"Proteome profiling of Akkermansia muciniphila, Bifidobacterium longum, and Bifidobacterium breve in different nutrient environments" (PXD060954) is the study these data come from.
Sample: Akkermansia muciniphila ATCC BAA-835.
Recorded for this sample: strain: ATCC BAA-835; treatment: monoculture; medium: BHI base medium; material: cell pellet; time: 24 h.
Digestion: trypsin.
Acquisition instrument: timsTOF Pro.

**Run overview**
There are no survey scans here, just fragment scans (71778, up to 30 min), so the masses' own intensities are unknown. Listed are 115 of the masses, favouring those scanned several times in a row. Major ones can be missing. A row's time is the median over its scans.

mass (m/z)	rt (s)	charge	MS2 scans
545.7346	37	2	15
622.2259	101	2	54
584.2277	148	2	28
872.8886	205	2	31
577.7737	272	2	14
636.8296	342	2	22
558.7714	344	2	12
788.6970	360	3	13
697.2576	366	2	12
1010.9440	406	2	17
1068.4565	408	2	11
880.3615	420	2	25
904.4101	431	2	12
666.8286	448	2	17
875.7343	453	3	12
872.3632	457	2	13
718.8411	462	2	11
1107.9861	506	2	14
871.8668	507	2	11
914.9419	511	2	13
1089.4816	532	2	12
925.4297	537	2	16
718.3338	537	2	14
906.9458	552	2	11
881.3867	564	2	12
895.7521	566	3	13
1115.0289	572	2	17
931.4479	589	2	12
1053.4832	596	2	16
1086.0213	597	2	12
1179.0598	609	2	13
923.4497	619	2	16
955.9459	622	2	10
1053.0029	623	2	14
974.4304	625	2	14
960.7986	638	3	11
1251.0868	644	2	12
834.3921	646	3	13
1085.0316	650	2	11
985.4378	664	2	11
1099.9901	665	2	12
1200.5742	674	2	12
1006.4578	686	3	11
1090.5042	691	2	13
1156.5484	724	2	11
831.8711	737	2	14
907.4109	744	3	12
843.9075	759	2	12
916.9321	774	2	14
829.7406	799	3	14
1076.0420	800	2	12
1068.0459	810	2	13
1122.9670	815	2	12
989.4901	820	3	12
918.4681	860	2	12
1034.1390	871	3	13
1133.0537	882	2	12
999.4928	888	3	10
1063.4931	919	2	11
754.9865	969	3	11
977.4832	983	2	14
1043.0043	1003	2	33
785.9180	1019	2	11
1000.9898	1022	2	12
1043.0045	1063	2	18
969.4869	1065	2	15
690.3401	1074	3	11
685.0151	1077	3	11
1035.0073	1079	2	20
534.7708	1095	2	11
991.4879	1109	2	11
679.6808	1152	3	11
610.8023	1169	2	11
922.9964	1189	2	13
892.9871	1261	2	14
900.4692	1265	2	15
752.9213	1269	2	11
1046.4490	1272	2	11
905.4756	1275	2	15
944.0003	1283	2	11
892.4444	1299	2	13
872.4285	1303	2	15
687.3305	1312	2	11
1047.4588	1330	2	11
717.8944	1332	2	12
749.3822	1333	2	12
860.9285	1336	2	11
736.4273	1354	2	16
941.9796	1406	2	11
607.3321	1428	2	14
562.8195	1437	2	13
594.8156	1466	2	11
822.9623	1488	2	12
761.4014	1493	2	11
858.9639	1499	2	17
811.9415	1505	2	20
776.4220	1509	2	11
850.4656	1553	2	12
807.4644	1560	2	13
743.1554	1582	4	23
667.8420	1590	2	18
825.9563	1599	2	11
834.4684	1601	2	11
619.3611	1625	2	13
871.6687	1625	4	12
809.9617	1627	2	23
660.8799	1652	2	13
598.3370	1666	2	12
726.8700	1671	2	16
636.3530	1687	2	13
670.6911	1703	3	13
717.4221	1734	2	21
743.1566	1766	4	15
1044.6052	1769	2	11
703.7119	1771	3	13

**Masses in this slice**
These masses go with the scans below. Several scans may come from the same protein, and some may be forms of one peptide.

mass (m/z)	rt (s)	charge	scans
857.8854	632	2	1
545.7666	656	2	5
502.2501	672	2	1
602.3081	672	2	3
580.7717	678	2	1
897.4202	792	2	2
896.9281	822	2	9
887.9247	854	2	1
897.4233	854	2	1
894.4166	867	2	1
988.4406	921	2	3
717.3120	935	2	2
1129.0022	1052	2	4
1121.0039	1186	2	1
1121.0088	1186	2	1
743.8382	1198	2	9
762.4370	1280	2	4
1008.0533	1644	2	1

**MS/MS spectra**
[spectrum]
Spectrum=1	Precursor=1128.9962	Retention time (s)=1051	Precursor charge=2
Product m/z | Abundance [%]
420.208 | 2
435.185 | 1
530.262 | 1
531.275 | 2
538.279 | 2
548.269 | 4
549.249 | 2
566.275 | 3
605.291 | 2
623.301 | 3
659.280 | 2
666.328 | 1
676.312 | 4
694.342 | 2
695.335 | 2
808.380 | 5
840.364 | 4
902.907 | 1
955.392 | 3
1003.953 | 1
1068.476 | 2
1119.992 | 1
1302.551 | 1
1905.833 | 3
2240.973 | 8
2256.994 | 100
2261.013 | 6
Shortlist:
1. YSTTLGANFSM[Oxidation]IDYQEDSAK - very high, 99%
Peak labels: 420.208: y4; 435.185: b4-H2O; 548.269: b5-H2O; 549.249: y5; 566.275: b5; 605.291: b6-H2O; 623.301: b6; 694.342: b7; 808.380: b8; 840.364: y7; 902.907: y16^2; 955.392: y8; 1003.953: y18^2; 1068.476: y9; 1119.992: precursor-H2O^2; 1302.551: y11; 1905.833: y17; 2256.994: precursor

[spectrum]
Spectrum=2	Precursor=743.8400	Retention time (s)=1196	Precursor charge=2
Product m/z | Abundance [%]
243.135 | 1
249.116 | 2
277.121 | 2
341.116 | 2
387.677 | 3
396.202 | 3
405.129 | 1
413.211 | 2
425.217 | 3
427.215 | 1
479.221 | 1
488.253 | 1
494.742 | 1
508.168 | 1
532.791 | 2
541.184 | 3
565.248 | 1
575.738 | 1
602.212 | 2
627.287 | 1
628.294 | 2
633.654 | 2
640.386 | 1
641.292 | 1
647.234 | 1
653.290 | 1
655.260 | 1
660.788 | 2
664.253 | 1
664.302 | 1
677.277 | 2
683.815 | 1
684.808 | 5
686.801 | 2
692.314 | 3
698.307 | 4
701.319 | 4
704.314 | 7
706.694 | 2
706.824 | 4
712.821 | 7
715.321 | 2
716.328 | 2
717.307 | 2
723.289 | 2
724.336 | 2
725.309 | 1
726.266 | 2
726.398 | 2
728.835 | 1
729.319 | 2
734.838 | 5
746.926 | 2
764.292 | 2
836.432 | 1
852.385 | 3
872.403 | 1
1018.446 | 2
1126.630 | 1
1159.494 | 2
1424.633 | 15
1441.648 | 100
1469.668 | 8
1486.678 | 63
Shortlist: none found

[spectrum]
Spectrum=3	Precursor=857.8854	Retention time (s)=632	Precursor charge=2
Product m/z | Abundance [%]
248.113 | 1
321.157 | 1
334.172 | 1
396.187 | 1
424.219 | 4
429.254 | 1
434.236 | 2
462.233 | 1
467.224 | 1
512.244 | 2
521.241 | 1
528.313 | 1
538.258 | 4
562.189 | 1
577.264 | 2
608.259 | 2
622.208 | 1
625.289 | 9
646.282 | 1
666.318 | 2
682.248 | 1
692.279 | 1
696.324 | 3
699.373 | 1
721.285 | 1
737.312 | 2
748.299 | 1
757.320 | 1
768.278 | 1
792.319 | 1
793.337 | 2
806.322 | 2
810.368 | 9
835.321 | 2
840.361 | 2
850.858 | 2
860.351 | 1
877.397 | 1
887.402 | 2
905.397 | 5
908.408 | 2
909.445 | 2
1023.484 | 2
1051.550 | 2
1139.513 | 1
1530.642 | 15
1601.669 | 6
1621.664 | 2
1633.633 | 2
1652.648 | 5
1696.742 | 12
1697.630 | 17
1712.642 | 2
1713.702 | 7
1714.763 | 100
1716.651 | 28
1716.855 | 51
Shortlist:
1. LAGGYDDNVNASNYNK - very high, 99%
Peak labels: 424.219: y3; 434.236: a5; 462.233: b5; 512.244: y9^2; 521.241: y4-NH3; 538.258: y4; 577.264: b6; 608.259: y5-NH3; 625.289: y5; 692.279: b7; 696.324: y6; 737.312: y13^2; 757.320: y14-NH3^2; 793.337: y7-NH3; 806.322: b8; 810.368: y7; 877.397: a9; 887.402: b9-H2O; 905.397: b9; 909.445: y8; 1023.484: y9; 1530.642: y14; 1601.669: y15; 1714.763: precursor

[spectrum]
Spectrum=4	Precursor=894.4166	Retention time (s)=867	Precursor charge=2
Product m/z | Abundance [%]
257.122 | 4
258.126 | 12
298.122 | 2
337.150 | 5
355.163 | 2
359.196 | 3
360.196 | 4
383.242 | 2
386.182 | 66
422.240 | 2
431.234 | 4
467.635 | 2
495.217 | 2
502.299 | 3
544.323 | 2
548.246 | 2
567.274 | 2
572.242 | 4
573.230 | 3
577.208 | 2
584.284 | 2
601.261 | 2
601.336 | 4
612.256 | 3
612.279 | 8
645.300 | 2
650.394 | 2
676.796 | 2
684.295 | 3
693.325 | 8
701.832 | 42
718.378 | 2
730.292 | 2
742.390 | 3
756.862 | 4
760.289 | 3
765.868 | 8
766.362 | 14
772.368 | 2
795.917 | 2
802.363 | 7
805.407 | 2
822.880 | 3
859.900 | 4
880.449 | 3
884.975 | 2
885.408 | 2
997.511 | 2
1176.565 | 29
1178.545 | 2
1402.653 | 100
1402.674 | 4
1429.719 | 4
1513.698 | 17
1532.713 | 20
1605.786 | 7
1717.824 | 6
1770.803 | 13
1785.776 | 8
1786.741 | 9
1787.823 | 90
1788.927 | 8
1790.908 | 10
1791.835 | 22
Shortlist:
1. AWQPEPNYSNGIANAR - moderate, 70%
Peak labels: 257.122: int. ANA; 258.126: b2; 337.150: int. QPE-H2O; 355.163: int. QPE; 360.196: y3; 386.182: b3; 431.234: y4; 544.323: y5; 584.284: a5; 601.261: int. PEPNY; 601.336: y6; 612.279: b5; 693.325: y13-NH3^2; 701.832: y13^2; 756.862: y14-H2O^2; 765.868: y14^2; 885.408: precursor-H2O^2; 1176.565: y11; 1402.674: y13; 1513.698: y14-NH3

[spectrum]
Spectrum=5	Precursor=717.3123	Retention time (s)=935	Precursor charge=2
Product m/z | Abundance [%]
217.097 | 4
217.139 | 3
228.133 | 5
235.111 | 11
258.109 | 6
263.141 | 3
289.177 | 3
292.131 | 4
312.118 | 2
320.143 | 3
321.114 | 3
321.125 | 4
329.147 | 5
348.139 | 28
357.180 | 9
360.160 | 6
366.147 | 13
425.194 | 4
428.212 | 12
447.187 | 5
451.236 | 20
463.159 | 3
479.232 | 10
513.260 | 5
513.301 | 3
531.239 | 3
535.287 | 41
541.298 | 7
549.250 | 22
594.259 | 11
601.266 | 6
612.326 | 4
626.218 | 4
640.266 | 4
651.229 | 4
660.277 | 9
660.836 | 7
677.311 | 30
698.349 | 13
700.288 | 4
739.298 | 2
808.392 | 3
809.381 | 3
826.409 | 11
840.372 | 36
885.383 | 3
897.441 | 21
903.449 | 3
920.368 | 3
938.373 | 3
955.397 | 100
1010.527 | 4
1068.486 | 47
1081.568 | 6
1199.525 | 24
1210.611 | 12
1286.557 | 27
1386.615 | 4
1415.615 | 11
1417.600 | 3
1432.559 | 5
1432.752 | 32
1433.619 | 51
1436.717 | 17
Relative to scan 1, the neutral mass is about 823.37 Da lighter. The peaks in common include scan 1's y5, y7, y8 and y9.
Shortlist:
1. FSMIDYQEDSAK - very high, 99%
Peak labels: 217.097: b2-H2O; 235.111: b2; 258.109: int. QE; 292.131: int. YQ; 348.139: b3-H2O; 360.160: int. MID; 366.147: b3; 451.236: a4; 479.232: b4; 531.239: y5-H2O; 549.250: y5; 594.259: b5; 660.277: y6-NH3; 677.311: y6; 840.372: y7; 885.383: b7; 938.373: y8-NH3; 955.397: y8; 1068.486: y9; 1199.525: y10; 1286.557: y11; 1433.619: precursor

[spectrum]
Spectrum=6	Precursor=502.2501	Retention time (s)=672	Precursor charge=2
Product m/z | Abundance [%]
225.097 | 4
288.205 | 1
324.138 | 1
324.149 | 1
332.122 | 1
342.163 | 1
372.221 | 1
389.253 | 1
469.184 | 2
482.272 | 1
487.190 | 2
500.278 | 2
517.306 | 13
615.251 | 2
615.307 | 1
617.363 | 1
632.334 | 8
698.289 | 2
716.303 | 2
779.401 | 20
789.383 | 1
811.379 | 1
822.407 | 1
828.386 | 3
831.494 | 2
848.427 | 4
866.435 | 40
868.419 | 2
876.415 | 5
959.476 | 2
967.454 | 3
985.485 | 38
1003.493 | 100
Shortlist:
1. HSFDQTLR - very high, 99%
Peak labels: 225.097: b2; 288.205: y2; 372.221: y3-NH3; 389.253: y3; 469.184: b4-H2O; 487.190: b4; 500.278: y4-NH3; 517.306: y4; 615.251: b5; 615.307: y5-NH3; 632.334: y5; 698.289: b6-H2O; 716.303: b6; 779.401: y6; 811.379: b7-H2O; 848.427: y7-H2O; 866.435: y7; 1003.493: precursor

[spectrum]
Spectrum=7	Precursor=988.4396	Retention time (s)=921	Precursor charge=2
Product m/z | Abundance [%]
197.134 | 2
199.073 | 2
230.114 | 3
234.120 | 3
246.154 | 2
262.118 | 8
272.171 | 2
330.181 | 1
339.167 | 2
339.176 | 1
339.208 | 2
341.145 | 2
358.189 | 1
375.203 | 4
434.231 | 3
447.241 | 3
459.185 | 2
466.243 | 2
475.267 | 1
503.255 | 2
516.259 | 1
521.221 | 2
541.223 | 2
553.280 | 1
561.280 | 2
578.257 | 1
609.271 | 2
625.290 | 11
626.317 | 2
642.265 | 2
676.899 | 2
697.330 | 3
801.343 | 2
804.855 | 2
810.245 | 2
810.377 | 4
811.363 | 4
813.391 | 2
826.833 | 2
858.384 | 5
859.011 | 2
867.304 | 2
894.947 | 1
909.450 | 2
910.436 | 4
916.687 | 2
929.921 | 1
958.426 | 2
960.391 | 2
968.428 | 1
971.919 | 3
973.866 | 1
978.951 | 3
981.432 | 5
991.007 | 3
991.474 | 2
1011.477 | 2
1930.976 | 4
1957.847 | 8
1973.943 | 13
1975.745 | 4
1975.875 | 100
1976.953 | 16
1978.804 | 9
Against scan 3, this peptide measures about 261.11 Da heavier. Shared peaks include scan 3's y5, y7 and y8.
Shortlist:
1. FNLAGGYDDNVNASNYNK - moderate, 80%
Peak labels: 234.120: a2; 262.118: b2; 375.203: b3; 475.267: a5; 503.255: b5; 625.290: y5; 801.343: y15^2; 810.377: y7; 909.450: y8; 1975.875: precursor

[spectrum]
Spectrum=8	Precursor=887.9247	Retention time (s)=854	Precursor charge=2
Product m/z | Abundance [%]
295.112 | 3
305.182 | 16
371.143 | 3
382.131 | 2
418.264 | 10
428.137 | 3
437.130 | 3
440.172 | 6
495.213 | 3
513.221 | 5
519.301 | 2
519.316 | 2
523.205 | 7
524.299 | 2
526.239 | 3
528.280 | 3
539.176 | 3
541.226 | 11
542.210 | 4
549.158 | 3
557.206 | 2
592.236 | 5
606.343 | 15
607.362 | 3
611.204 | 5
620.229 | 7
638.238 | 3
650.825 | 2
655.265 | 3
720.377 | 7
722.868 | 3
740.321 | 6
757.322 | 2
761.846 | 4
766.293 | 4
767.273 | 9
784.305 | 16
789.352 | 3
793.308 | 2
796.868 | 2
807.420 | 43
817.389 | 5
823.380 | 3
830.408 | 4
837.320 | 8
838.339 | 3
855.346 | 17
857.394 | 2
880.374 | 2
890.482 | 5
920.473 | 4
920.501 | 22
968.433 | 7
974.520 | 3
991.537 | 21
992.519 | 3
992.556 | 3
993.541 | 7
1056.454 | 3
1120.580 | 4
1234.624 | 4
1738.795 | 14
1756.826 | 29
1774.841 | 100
Shortlist:
1. DLD[Dehydrated]GGTNEALSNSTLSAK - low, 45%
2. DLDGGT[Dehydrated]NEALSNSTLSAK - very low, 30%
3. D[Dehydrated]LDGGTNEALSNSTLSAK - very low, 10%
These differ only in where the modification sits.
Peak labels, taking the likeliest candidate: 305.182: y3; 418.264: y4; 440.172: b5; 519.316: y5; 523.205: b6-H2O; 541.226: b6; 606.343: y6; 638.238: b7-NH3; 655.265: b7; 720.377: y7; 766.293: b8-H2O; 767.273: b8-NH3; 784.305: b8; 807.420: y8; 830.408: y17^2; 855.346: b9; 920.501: y9; 968.433: b10; 974.520: y10-NH3; 991.537: y10; 1120.580: y11; 1234.624: y12; 1774.841: precursor

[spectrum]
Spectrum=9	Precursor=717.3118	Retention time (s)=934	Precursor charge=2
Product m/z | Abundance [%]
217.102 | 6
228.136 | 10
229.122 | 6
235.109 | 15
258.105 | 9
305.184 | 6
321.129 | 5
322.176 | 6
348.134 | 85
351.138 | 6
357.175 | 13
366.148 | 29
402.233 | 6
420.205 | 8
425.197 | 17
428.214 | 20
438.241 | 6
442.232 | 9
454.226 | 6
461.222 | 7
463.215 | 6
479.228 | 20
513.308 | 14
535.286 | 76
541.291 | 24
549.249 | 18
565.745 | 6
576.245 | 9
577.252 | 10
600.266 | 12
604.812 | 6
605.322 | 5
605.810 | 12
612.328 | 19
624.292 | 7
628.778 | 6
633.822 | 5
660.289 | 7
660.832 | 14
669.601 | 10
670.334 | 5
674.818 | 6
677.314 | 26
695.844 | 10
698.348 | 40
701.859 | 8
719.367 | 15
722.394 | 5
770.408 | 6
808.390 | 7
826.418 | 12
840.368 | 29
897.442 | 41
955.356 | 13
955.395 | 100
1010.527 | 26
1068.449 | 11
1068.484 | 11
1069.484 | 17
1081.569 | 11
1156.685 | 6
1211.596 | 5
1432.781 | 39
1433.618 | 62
Same precursor as scan 5 and at about the same time. The peaks in common include that scan's b2, b3, b4, y5, y6, y7, y8 and y9.
Shortlist:
1. FSMIDYQEDSAK - very high, 99%
Peak labels: 235.109: b2; 305.184: y3; 348.134: b3-H2O; 366.148: b3; 420.205: y4; 461.222: b4-H2O; 479.228: b4; 549.249: y5; 576.245: b5-H2O; 600.266: y10^2; 660.289: y6-NH3; 677.314: y6; 840.368: y7; 955.395: y8; 1068.484: y9; 1433.618: precursor

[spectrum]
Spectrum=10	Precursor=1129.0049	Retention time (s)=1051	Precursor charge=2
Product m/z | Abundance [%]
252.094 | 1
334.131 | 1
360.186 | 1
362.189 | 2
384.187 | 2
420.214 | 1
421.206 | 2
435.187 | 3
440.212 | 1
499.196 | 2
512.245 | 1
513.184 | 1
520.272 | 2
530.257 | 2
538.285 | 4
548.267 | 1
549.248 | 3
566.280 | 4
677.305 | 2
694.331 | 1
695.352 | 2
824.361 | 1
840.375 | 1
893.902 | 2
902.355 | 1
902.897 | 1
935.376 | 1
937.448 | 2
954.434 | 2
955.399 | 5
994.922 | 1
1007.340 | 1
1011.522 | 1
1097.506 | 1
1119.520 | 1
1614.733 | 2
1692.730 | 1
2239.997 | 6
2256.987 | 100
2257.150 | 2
Same precursor as scan 1 and at about the same time. Recurring here: that scan's b5, b7, y4, y5, y7, y8 and y16^2.
Shortlist:
1. YSTTLGANFSM[Oxidation]IDYQEDSAK - high, 90%
Peak labels: 420.214: y4; 435.187: b4-H2O; 538.285: a5; 548.267: b5-H2O; 549.248: y5; 566.280: b5; 677.305: y6; 694.331: b7; 840.375: y7; 893.902: y16-H2O^2; 902.897: y16^2; 937.448: b9-H2O; 955.399: y8; 2256.987: precursor

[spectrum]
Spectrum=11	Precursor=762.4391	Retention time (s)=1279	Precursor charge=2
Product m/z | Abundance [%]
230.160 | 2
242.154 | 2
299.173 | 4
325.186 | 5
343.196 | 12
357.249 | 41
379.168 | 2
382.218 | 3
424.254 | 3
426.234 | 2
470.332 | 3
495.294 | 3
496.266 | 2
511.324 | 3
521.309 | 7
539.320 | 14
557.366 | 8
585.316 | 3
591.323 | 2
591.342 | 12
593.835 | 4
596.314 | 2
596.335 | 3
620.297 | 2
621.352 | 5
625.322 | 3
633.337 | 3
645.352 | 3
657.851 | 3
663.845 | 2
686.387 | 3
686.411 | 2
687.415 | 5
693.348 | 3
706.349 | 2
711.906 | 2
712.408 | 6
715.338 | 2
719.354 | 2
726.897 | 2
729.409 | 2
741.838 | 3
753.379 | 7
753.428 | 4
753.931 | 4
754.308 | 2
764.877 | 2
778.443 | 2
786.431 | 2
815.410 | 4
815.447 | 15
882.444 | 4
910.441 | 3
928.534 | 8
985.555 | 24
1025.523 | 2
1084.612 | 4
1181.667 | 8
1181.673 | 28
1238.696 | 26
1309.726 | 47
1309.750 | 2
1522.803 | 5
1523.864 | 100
Shortlist:
1. TLAGPVGLEESLPLK - low, 50%
2. TLAGPVGLEESIPLK - low, 50%
Mass alone cannot separate the I and L versions.
Peak labels, taking the likeliest candidate: 325.186: b4-H2O; 343.196: b4; 357.249: y3; 470.332: y4; 511.324: a6; 521.309: b6-H2O; 539.320: b6; 557.366: y5; 591.342: y11^2; 596.335: b7; 625.322: int. PVGLEE; 686.411: y6; 711.906: y14^2; 753.428: precursor-H2O^2; 753.931: precursor-NH3^2; 815.447: y7; 928.534: y8; 985.555: y9; 1084.612: y10; 1181.673: y11; 1238.696: y12; 1309.726: y13; 1523.864: precursor

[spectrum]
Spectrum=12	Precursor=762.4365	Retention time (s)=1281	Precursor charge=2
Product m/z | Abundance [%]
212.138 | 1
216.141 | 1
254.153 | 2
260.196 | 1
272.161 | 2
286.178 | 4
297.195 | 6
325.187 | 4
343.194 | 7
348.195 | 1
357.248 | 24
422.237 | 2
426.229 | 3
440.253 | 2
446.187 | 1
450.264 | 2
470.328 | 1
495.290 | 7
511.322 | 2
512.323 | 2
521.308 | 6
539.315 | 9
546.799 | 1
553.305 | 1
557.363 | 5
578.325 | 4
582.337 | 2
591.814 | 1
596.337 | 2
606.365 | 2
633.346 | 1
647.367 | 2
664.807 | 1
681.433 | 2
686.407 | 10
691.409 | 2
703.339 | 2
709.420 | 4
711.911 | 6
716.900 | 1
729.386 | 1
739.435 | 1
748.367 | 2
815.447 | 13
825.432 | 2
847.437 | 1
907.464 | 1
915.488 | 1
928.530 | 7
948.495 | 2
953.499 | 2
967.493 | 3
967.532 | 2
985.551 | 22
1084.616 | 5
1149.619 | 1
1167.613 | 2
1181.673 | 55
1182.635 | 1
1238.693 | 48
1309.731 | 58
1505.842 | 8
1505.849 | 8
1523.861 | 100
Shortlist:
1. TLAGPVGLEESLPLK - low, 50%
2. TLAGPVGLEESIPLK - low, 50%
Mass alone cannot separate the I and L versions.
Peak labels, taking the likeliest candidate: 260.196: y2; 286.178: b3; 325.187: b4-H2O; 343.194: b4; 357.248: y3; 422.237: b5-H2O; 440.253: b5; 470.328: y4; 511.322: a6; 521.308: b6-H2O; 539.315: b6; 557.363: y5; 578.325: b7-H2O; 582.337: y11-H2O^2; 596.337: b7; 686.407: y6; 691.409: b8-H2O; 709.420: b8; 711.911: y14^2; 815.447: y7; 928.530: y8; 967.493: b10; 967.532: y9-H2O; 985.551: y9; 1084.616: y10; 1149.619: b12-H2O; 1167.613: b12; 1181.673: y11; 1238.693: y12; 1309.731: y13; 1523.861: precursor

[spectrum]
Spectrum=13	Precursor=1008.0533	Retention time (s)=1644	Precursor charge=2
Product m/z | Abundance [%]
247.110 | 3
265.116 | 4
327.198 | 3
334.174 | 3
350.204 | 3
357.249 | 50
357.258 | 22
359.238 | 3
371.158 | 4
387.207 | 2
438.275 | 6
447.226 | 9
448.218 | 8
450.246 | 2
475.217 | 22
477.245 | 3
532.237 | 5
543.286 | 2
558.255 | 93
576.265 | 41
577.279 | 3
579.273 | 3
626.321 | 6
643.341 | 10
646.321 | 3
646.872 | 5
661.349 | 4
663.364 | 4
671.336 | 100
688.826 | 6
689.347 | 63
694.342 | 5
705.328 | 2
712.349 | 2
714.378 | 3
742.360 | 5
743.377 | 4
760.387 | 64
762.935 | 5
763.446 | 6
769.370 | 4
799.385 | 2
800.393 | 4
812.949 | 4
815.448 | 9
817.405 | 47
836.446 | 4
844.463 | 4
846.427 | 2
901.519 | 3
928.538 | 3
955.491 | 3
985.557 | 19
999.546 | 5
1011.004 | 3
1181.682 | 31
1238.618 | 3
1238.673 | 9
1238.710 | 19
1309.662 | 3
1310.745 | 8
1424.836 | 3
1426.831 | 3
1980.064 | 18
Shortlist:
1. QSLYTLAGPVGLEESLPLK - low, 40%
2. QSLYTLAGPVGLEESIPLK - low, 40%
Mass alone cannot separate the I and L versions.
Peak labels, taking the likeliest candidate: 357.249: y3; 475.217: b4-NH3; 576.265: b5-NH3; 689.347: b6-NH3; 760.387: b7-NH3; 815.448: y7; 817.405: b8-NH3; 928.538: y8; 985.557: y9; 999.546: precursor-NH3^2; 1181.682: y11; 1238.710: y12

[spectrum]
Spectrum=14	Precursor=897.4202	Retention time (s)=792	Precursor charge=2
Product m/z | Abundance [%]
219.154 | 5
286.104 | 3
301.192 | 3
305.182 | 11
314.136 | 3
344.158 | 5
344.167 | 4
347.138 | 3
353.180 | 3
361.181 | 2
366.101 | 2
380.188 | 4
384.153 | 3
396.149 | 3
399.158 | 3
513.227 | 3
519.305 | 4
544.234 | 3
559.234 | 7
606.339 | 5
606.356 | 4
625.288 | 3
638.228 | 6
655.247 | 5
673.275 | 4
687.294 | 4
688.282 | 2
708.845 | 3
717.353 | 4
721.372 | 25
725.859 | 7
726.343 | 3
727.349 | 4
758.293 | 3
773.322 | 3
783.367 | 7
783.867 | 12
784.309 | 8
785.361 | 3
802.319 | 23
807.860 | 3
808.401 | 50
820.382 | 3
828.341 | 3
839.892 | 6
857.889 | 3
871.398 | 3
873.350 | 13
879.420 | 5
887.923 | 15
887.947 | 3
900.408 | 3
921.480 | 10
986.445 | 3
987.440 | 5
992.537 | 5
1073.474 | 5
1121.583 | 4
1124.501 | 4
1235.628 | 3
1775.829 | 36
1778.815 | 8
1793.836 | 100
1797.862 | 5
Shortlist:
1. DLDGGTNEALSN[Deamidated]STLSAK - very high, 98%
Peak labels: 305.182: y3; 519.305: y5; 559.234: b6; 606.339: y6; 673.275: b7; 717.353: y15-NH3^2; 721.372: y7; 725.859: y15^2; 783.367: y16^2; 783.867: y16^2 13C; 784.309: b8-H2O; 802.319: b8; 808.401: y8; 873.350: b9; 921.480: y9; 986.445: b10; 992.537: y10; 1073.474: b11; 1121.583: y11; 1235.628: y12; 1793.836: precursor

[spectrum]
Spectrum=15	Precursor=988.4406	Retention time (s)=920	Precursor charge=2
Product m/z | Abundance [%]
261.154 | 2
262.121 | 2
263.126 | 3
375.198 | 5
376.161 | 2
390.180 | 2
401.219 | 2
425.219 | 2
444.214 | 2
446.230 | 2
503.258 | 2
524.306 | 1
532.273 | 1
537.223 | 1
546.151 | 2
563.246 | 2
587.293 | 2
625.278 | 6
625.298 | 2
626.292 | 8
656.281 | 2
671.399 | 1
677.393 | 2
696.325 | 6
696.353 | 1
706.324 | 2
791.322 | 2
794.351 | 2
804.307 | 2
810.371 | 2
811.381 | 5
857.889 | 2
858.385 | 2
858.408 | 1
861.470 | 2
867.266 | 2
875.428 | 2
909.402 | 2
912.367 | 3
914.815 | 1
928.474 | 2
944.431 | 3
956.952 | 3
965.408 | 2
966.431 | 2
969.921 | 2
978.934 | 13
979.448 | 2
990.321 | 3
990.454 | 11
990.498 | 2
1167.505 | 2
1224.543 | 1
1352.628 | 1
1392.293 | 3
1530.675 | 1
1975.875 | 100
Relative to scan 3, the neutral mass is about 261.11 Da heavier. Shared peaks include that scan's y5, y6, y7 and y14.
Shortlist:
1. FNLAGGYDDNVNASNYNK - high, 90%
Peak labels: 261.154: y2; 262.121: b2; 375.198: b3; 503.258: b5; 625.298: y5; 696.325: y6; 706.324: b7-NH3; 810.371: y7; 857.889: y16^2; 858.385: y16^2 13C; 979.448: precursor-H2O^2; 1530.675: y14; 1975.875: precursor

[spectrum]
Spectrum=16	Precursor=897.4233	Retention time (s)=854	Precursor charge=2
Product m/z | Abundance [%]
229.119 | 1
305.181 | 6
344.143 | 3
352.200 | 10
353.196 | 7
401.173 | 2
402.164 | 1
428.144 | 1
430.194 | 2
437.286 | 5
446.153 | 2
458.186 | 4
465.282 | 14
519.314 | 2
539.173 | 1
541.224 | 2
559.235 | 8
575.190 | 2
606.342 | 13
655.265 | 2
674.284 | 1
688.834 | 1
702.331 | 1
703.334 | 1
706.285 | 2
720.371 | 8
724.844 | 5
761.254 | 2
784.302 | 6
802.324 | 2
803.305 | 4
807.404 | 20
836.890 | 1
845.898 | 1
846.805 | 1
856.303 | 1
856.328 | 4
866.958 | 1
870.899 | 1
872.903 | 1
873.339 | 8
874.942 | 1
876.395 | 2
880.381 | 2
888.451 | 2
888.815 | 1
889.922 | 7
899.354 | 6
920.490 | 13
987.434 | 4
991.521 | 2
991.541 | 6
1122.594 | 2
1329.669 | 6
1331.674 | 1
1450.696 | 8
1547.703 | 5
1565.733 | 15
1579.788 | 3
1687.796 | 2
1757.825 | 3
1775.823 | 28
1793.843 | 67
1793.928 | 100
Same precursor as scan 14. A modification may sit on another residue here, which would move the fragments between the two sites. Recurring here: that scan's b6, y3, y5 and y6.
Shortlist:
1. DLDGGTN[Deamidated]EALSNSTLSAK - moderate, 75%
Peak labels: 229.119: b2; 305.181: y3; 344.143: b3; 401.173: b4; 430.194: a5; 458.186: b5; 519.314: y5; 541.224: b6-H2O; 559.235: b6; 606.342: y6; 688.834: y14-NH3^2; 803.305: b8; 856.328: b9-H2O; 920.490: y9; 987.434: b10; 991.541: y10; 1450.696: y15; 1547.703: y16-H2O; 1565.733: y16; 1793.843: precursor

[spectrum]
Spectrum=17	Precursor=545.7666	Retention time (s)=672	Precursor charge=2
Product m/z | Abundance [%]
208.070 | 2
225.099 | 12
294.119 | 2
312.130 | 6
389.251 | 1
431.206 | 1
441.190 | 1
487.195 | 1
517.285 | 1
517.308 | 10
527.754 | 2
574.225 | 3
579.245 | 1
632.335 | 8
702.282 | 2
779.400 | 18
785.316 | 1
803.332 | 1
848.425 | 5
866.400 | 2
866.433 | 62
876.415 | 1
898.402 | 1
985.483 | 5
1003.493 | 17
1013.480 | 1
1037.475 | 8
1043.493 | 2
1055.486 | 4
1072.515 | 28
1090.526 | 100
Against scan 6, this peptide measures about 87.03 Da heavier. The peaks in common include that scan's y3, y4, y5, y6 and y7. Shifted by that mass: that scan's b2 to 312.130 (b3 here), b4 to 574.225 (b5 here), b5 to 702.282 (b6 here), b6 to 803.332 (b7 here).
Shortlist:
1. SHSFDQTLR - very high, 99%
Peak labels: 225.099: b2; 294.119: b3-H2O; 312.130: b3; 389.251: y3; 441.190: b4-H2O; 487.195: int. HSFD; 517.308: y4; 574.225: b5; 632.335: y5; 702.282: b6; 779.400: y6; 785.316: b7-H2O; 803.332: b7; 848.425: y7-H2O; 866.433: y7; 898.402: b8-H2O; 985.483: y8-H2O; 1003.493: y8; 1090.526: precursor

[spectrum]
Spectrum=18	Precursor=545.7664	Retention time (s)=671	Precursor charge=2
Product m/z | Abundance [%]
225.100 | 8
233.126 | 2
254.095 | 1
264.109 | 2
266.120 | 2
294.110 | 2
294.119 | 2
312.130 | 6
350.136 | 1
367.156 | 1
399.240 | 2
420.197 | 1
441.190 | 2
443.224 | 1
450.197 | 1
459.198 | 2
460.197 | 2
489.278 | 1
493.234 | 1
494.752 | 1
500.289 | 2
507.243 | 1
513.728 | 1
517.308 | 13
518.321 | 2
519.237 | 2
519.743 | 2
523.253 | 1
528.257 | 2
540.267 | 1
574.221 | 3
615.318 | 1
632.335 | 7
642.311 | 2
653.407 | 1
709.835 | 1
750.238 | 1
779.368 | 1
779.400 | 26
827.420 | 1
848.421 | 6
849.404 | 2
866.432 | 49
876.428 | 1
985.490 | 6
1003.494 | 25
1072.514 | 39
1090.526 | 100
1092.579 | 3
The same precursor as scan 17 and at about the same time. Shared peaks include scan 17's b2, b3, b5, y4, y5, y6, y7 and y8.
Shortlist:
1. SHSFDQTLR - very high, 99%
Peak labels: 225.100: b2; 294.119: b3-H2O; 312.130: b3; 350.136: int. SFD; 441.190: b4-H2O; 450.197: b8-NH3^2; 459.198: b4; 500.289: y4-NH3; 517.308: y4; 574.221: b5; 615.318: y5-NH3; 632.335: y5; 779.400: y6; 848.421: y7-H2O; 849.404: y7-NH3; 866.432: y7; 985.490: y8-H2O; 1003.494: y8; 1090.526: precursor

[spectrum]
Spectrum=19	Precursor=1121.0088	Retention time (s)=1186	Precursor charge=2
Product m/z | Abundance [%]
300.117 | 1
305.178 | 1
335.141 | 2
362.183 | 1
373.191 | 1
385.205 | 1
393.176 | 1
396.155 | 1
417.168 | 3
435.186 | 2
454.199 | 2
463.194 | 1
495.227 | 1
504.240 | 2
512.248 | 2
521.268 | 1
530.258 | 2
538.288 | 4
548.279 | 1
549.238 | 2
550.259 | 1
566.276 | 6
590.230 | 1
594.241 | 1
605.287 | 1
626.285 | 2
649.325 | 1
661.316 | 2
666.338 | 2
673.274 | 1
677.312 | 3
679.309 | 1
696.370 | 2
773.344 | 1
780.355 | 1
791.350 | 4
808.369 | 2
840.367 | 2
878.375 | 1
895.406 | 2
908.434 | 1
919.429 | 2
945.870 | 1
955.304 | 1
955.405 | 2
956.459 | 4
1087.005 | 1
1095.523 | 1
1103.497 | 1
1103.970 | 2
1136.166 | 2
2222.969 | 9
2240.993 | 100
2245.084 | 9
Relative to scan 1, this peptide measures about 15.97 Da lighter. The peaks in common include scan 1's b5, b8, y5, y7 and y8.
Shortlist:
1. YSTTLGANFSMIDYQEDSAK - high, 85%
Peak labels: 305.178: y3; 435.186: b4-H2O; 548.279: b5-H2O; 549.238: y5; 566.276: b5; 605.287: b6-H2O; 677.312: y6; 791.350: b8-NH3; 808.369: b8; 840.367: y7; 955.405: y8; 2240.993: precursor

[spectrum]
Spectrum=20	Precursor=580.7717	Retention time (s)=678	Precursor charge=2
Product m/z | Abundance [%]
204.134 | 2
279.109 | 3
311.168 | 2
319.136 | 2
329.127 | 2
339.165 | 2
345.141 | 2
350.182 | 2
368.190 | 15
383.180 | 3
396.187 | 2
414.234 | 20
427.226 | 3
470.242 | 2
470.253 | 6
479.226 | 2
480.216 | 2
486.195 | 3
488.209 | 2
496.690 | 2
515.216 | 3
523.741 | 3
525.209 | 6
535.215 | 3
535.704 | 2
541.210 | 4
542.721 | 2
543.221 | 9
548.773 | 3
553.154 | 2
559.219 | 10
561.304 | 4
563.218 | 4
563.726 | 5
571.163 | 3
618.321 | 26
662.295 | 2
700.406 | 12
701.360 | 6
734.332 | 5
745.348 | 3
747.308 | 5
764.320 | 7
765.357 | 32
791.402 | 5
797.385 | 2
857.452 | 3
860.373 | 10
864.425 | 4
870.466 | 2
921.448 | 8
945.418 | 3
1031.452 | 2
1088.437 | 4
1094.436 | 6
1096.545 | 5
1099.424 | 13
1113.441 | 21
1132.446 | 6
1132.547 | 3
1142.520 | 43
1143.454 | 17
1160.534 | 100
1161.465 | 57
Shortlist: unassigned

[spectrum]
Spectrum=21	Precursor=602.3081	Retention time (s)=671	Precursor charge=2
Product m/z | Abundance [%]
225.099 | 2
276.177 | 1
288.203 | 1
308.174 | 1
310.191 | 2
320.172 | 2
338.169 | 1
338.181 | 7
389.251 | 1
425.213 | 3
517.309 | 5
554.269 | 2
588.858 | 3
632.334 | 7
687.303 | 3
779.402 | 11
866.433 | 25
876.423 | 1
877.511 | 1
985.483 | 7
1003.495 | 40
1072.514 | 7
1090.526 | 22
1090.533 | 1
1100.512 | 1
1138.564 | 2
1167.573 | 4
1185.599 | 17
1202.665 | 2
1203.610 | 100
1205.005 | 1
Compared with scan 17, the neutral mass is about 113.08 Da heavier. The peaks in common include scan 17's y3, y4, y5, y6, y7 and y8. Shifted by that mass: that scan's b2 to 338.181 (b3 here), b3 to 425.213 (b4 here), b5 to 687.303 (b6 here).
Shortlist:
1. LSHSFDQTLR - very high, 99%
Peak labels: 225.099: int. SH; 288.203: y2; 310.191: a3; 320.172: b3-H2O; 338.181: b3; 389.251: y3; 425.213: b4; 517.309: y4; 554.269: b5-H2O; 632.334: y5; 687.303: b6; 779.402: y6; 866.433: y7; 985.483: y8-H2O; 1003.495: y8; 1072.514: y9-H2O; 1090.526: y9; 1203.610: precursor

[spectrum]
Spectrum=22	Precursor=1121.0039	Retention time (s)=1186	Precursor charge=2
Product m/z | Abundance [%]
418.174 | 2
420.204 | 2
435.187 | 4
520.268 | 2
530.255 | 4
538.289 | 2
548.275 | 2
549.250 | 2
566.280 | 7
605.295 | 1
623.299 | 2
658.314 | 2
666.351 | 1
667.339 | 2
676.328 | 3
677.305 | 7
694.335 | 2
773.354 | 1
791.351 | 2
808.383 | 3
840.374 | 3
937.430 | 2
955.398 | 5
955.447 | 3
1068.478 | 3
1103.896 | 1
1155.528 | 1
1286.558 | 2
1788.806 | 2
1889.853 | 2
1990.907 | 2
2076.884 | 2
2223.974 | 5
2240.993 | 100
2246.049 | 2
Same precursor as scan 19 and at about the same time. Recurring here: that scan's b5, b8, y5, y6, y7 and y8.
Shortlist:
1. YSTTLGANFSMIDYQEDSAK - very high, 99%
Peak labels: 420.204: y4; 435.187: b4-H2O; 538.289: a5; 548.275: b5-H2O; 549.250: y5; 566.280: b5; 605.295: b6-H2O; 623.299: b6; 676.328: b7-H2O; 677.305: y6; 694.335: b7; 791.351: b8-NH3; 808.383: b8; 840.374: y7; 937.430: b9-H2O; 955.398: y8; 955.447: b9; 1068.478: y9; 1155.528: b11-H2O; 1286.558: y11; 1788.806: y16; 1889.853: y17; 1990.907: y18; 2076.884: b19-H2O; 2240.993: precursor

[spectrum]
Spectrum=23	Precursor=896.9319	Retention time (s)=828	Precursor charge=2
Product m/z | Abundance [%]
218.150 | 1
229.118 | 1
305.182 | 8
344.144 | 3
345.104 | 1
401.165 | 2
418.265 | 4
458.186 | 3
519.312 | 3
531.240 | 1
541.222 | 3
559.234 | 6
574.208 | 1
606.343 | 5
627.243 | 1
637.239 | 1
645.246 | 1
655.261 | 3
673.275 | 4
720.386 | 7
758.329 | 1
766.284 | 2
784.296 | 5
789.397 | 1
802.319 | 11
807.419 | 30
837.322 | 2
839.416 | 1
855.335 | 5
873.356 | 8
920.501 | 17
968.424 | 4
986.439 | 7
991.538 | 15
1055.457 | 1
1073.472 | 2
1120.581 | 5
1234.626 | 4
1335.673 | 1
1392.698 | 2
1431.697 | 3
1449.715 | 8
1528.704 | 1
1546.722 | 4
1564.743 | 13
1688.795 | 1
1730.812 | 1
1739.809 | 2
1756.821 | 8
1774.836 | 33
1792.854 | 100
Compared with scan 14, this peptide measures about 0.98 Da lighter. The peaks in common include scan 14's b7, b8, b9, b10, b11, y3, y5 and y6. Moved by the same mass: that scan's y7 to 720.386, y8 to 807.419, y9 to 920.501, y10 to 991.538, y12 to 1234.626.
Shortlist:
1. DLDGGTNEALSNSTLSAK - very high, 99%
Peak labels: 218.150: y2; 229.118: b2; 305.182: y3; 344.144: b3; 401.165: b4; 418.265: y4; 458.186: b5; 519.312: y5; 531.240: a6; 541.222: b6-H2O; 559.234: b6; 606.343: y6; 655.261: b7-H2O; 673.275: b7; 720.386: y7; 802.319: b8; 807.419: y8; 839.416: y17^2; 873.356: b9; 920.501: y9; 968.424: b10-H2O; 986.439: b10; 991.538: y10; 1055.457: b11-H2O; 1073.472: b11; 1120.581: y11; 1234.626: y12; 1335.673: y13; 1392.698: y14; 1431.697: y15-H2O; 1449.715: y15; 1546.722: y16-H2O; 1564.743: y16; 1792.854: precursor

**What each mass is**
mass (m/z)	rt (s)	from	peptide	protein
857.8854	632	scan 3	LAGGYDDNVNASNYNK	Uncharacterized protein (B2UKW2)
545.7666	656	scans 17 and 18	SHSFDQTLR	Uncharacterized protein (B2UKW2)
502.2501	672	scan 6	HSFDQTLR	Uncharacterized protein (B2UKW2)
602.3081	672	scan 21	LSHSFDQTLR	Uncharacterized protein (B2UKW2)
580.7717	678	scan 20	no label	-
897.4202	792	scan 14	DLDGGTNEALSN[Deamidated]STLSAK	Uncharacterized protein (B2UKW2)
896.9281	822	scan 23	DLDGGTNEALSNSTLSAK	Uncharacterized protein (B2UKW2)
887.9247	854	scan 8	DLD[Dehydrated]GGTNEALSNSTLSAK (site uncertain)	Uncharacterized protein (B2UKW2)
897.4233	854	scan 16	DLDGGTN[Deamidated]EALSNSTLSAK (uncertain)	Uncharacterized protein (B2UKW2), if the peptide is right
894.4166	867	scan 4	AWQPEPNYSNGIANAR (uncertain)	Uncharacterized protein (B2UKW2), if the peptide is right
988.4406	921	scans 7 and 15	FNLAGGYDDNVNASNYNK	Uncharacterized protein (B2UKW2)
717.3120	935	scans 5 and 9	FSMIDYQEDSAK	Uncharacterized protein (B2UKW2)
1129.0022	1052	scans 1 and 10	YSTTLGANFSM[Oxidation]IDYQEDSAK	Uncharacterized protein (B2UKW2)
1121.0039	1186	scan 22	YSTTLGANFSMIDYQEDSAK	Uncharacterized protein (B2UKW2)
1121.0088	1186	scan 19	YSTTLGANFSMIDYQEDSAK	Uncharacterized protein (B2UKW2)
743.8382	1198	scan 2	no label	-
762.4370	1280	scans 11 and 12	TLAGPVGLEESLPLK (I or L uncertain)	Uncharacterized protein (B2UKW2)
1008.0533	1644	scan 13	QSLYTLAGPVGLEESLPLK (I or L uncertain)	Uncharacterized protein (B2UKW2)

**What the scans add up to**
- Scans 1, 3, 5, 6, 8, 9, 10, 11, 12, 13, 14, 15, 17, 18, 19, 21, 22 and 23: 10 peptides of Uncharacterized protein (Amuc_1412, B2UKW2). These scans cover residues 22-40, 43-60, 97-124 and 169-188 of its 404 residues. Scans 4, 7 and 16 may belong here too.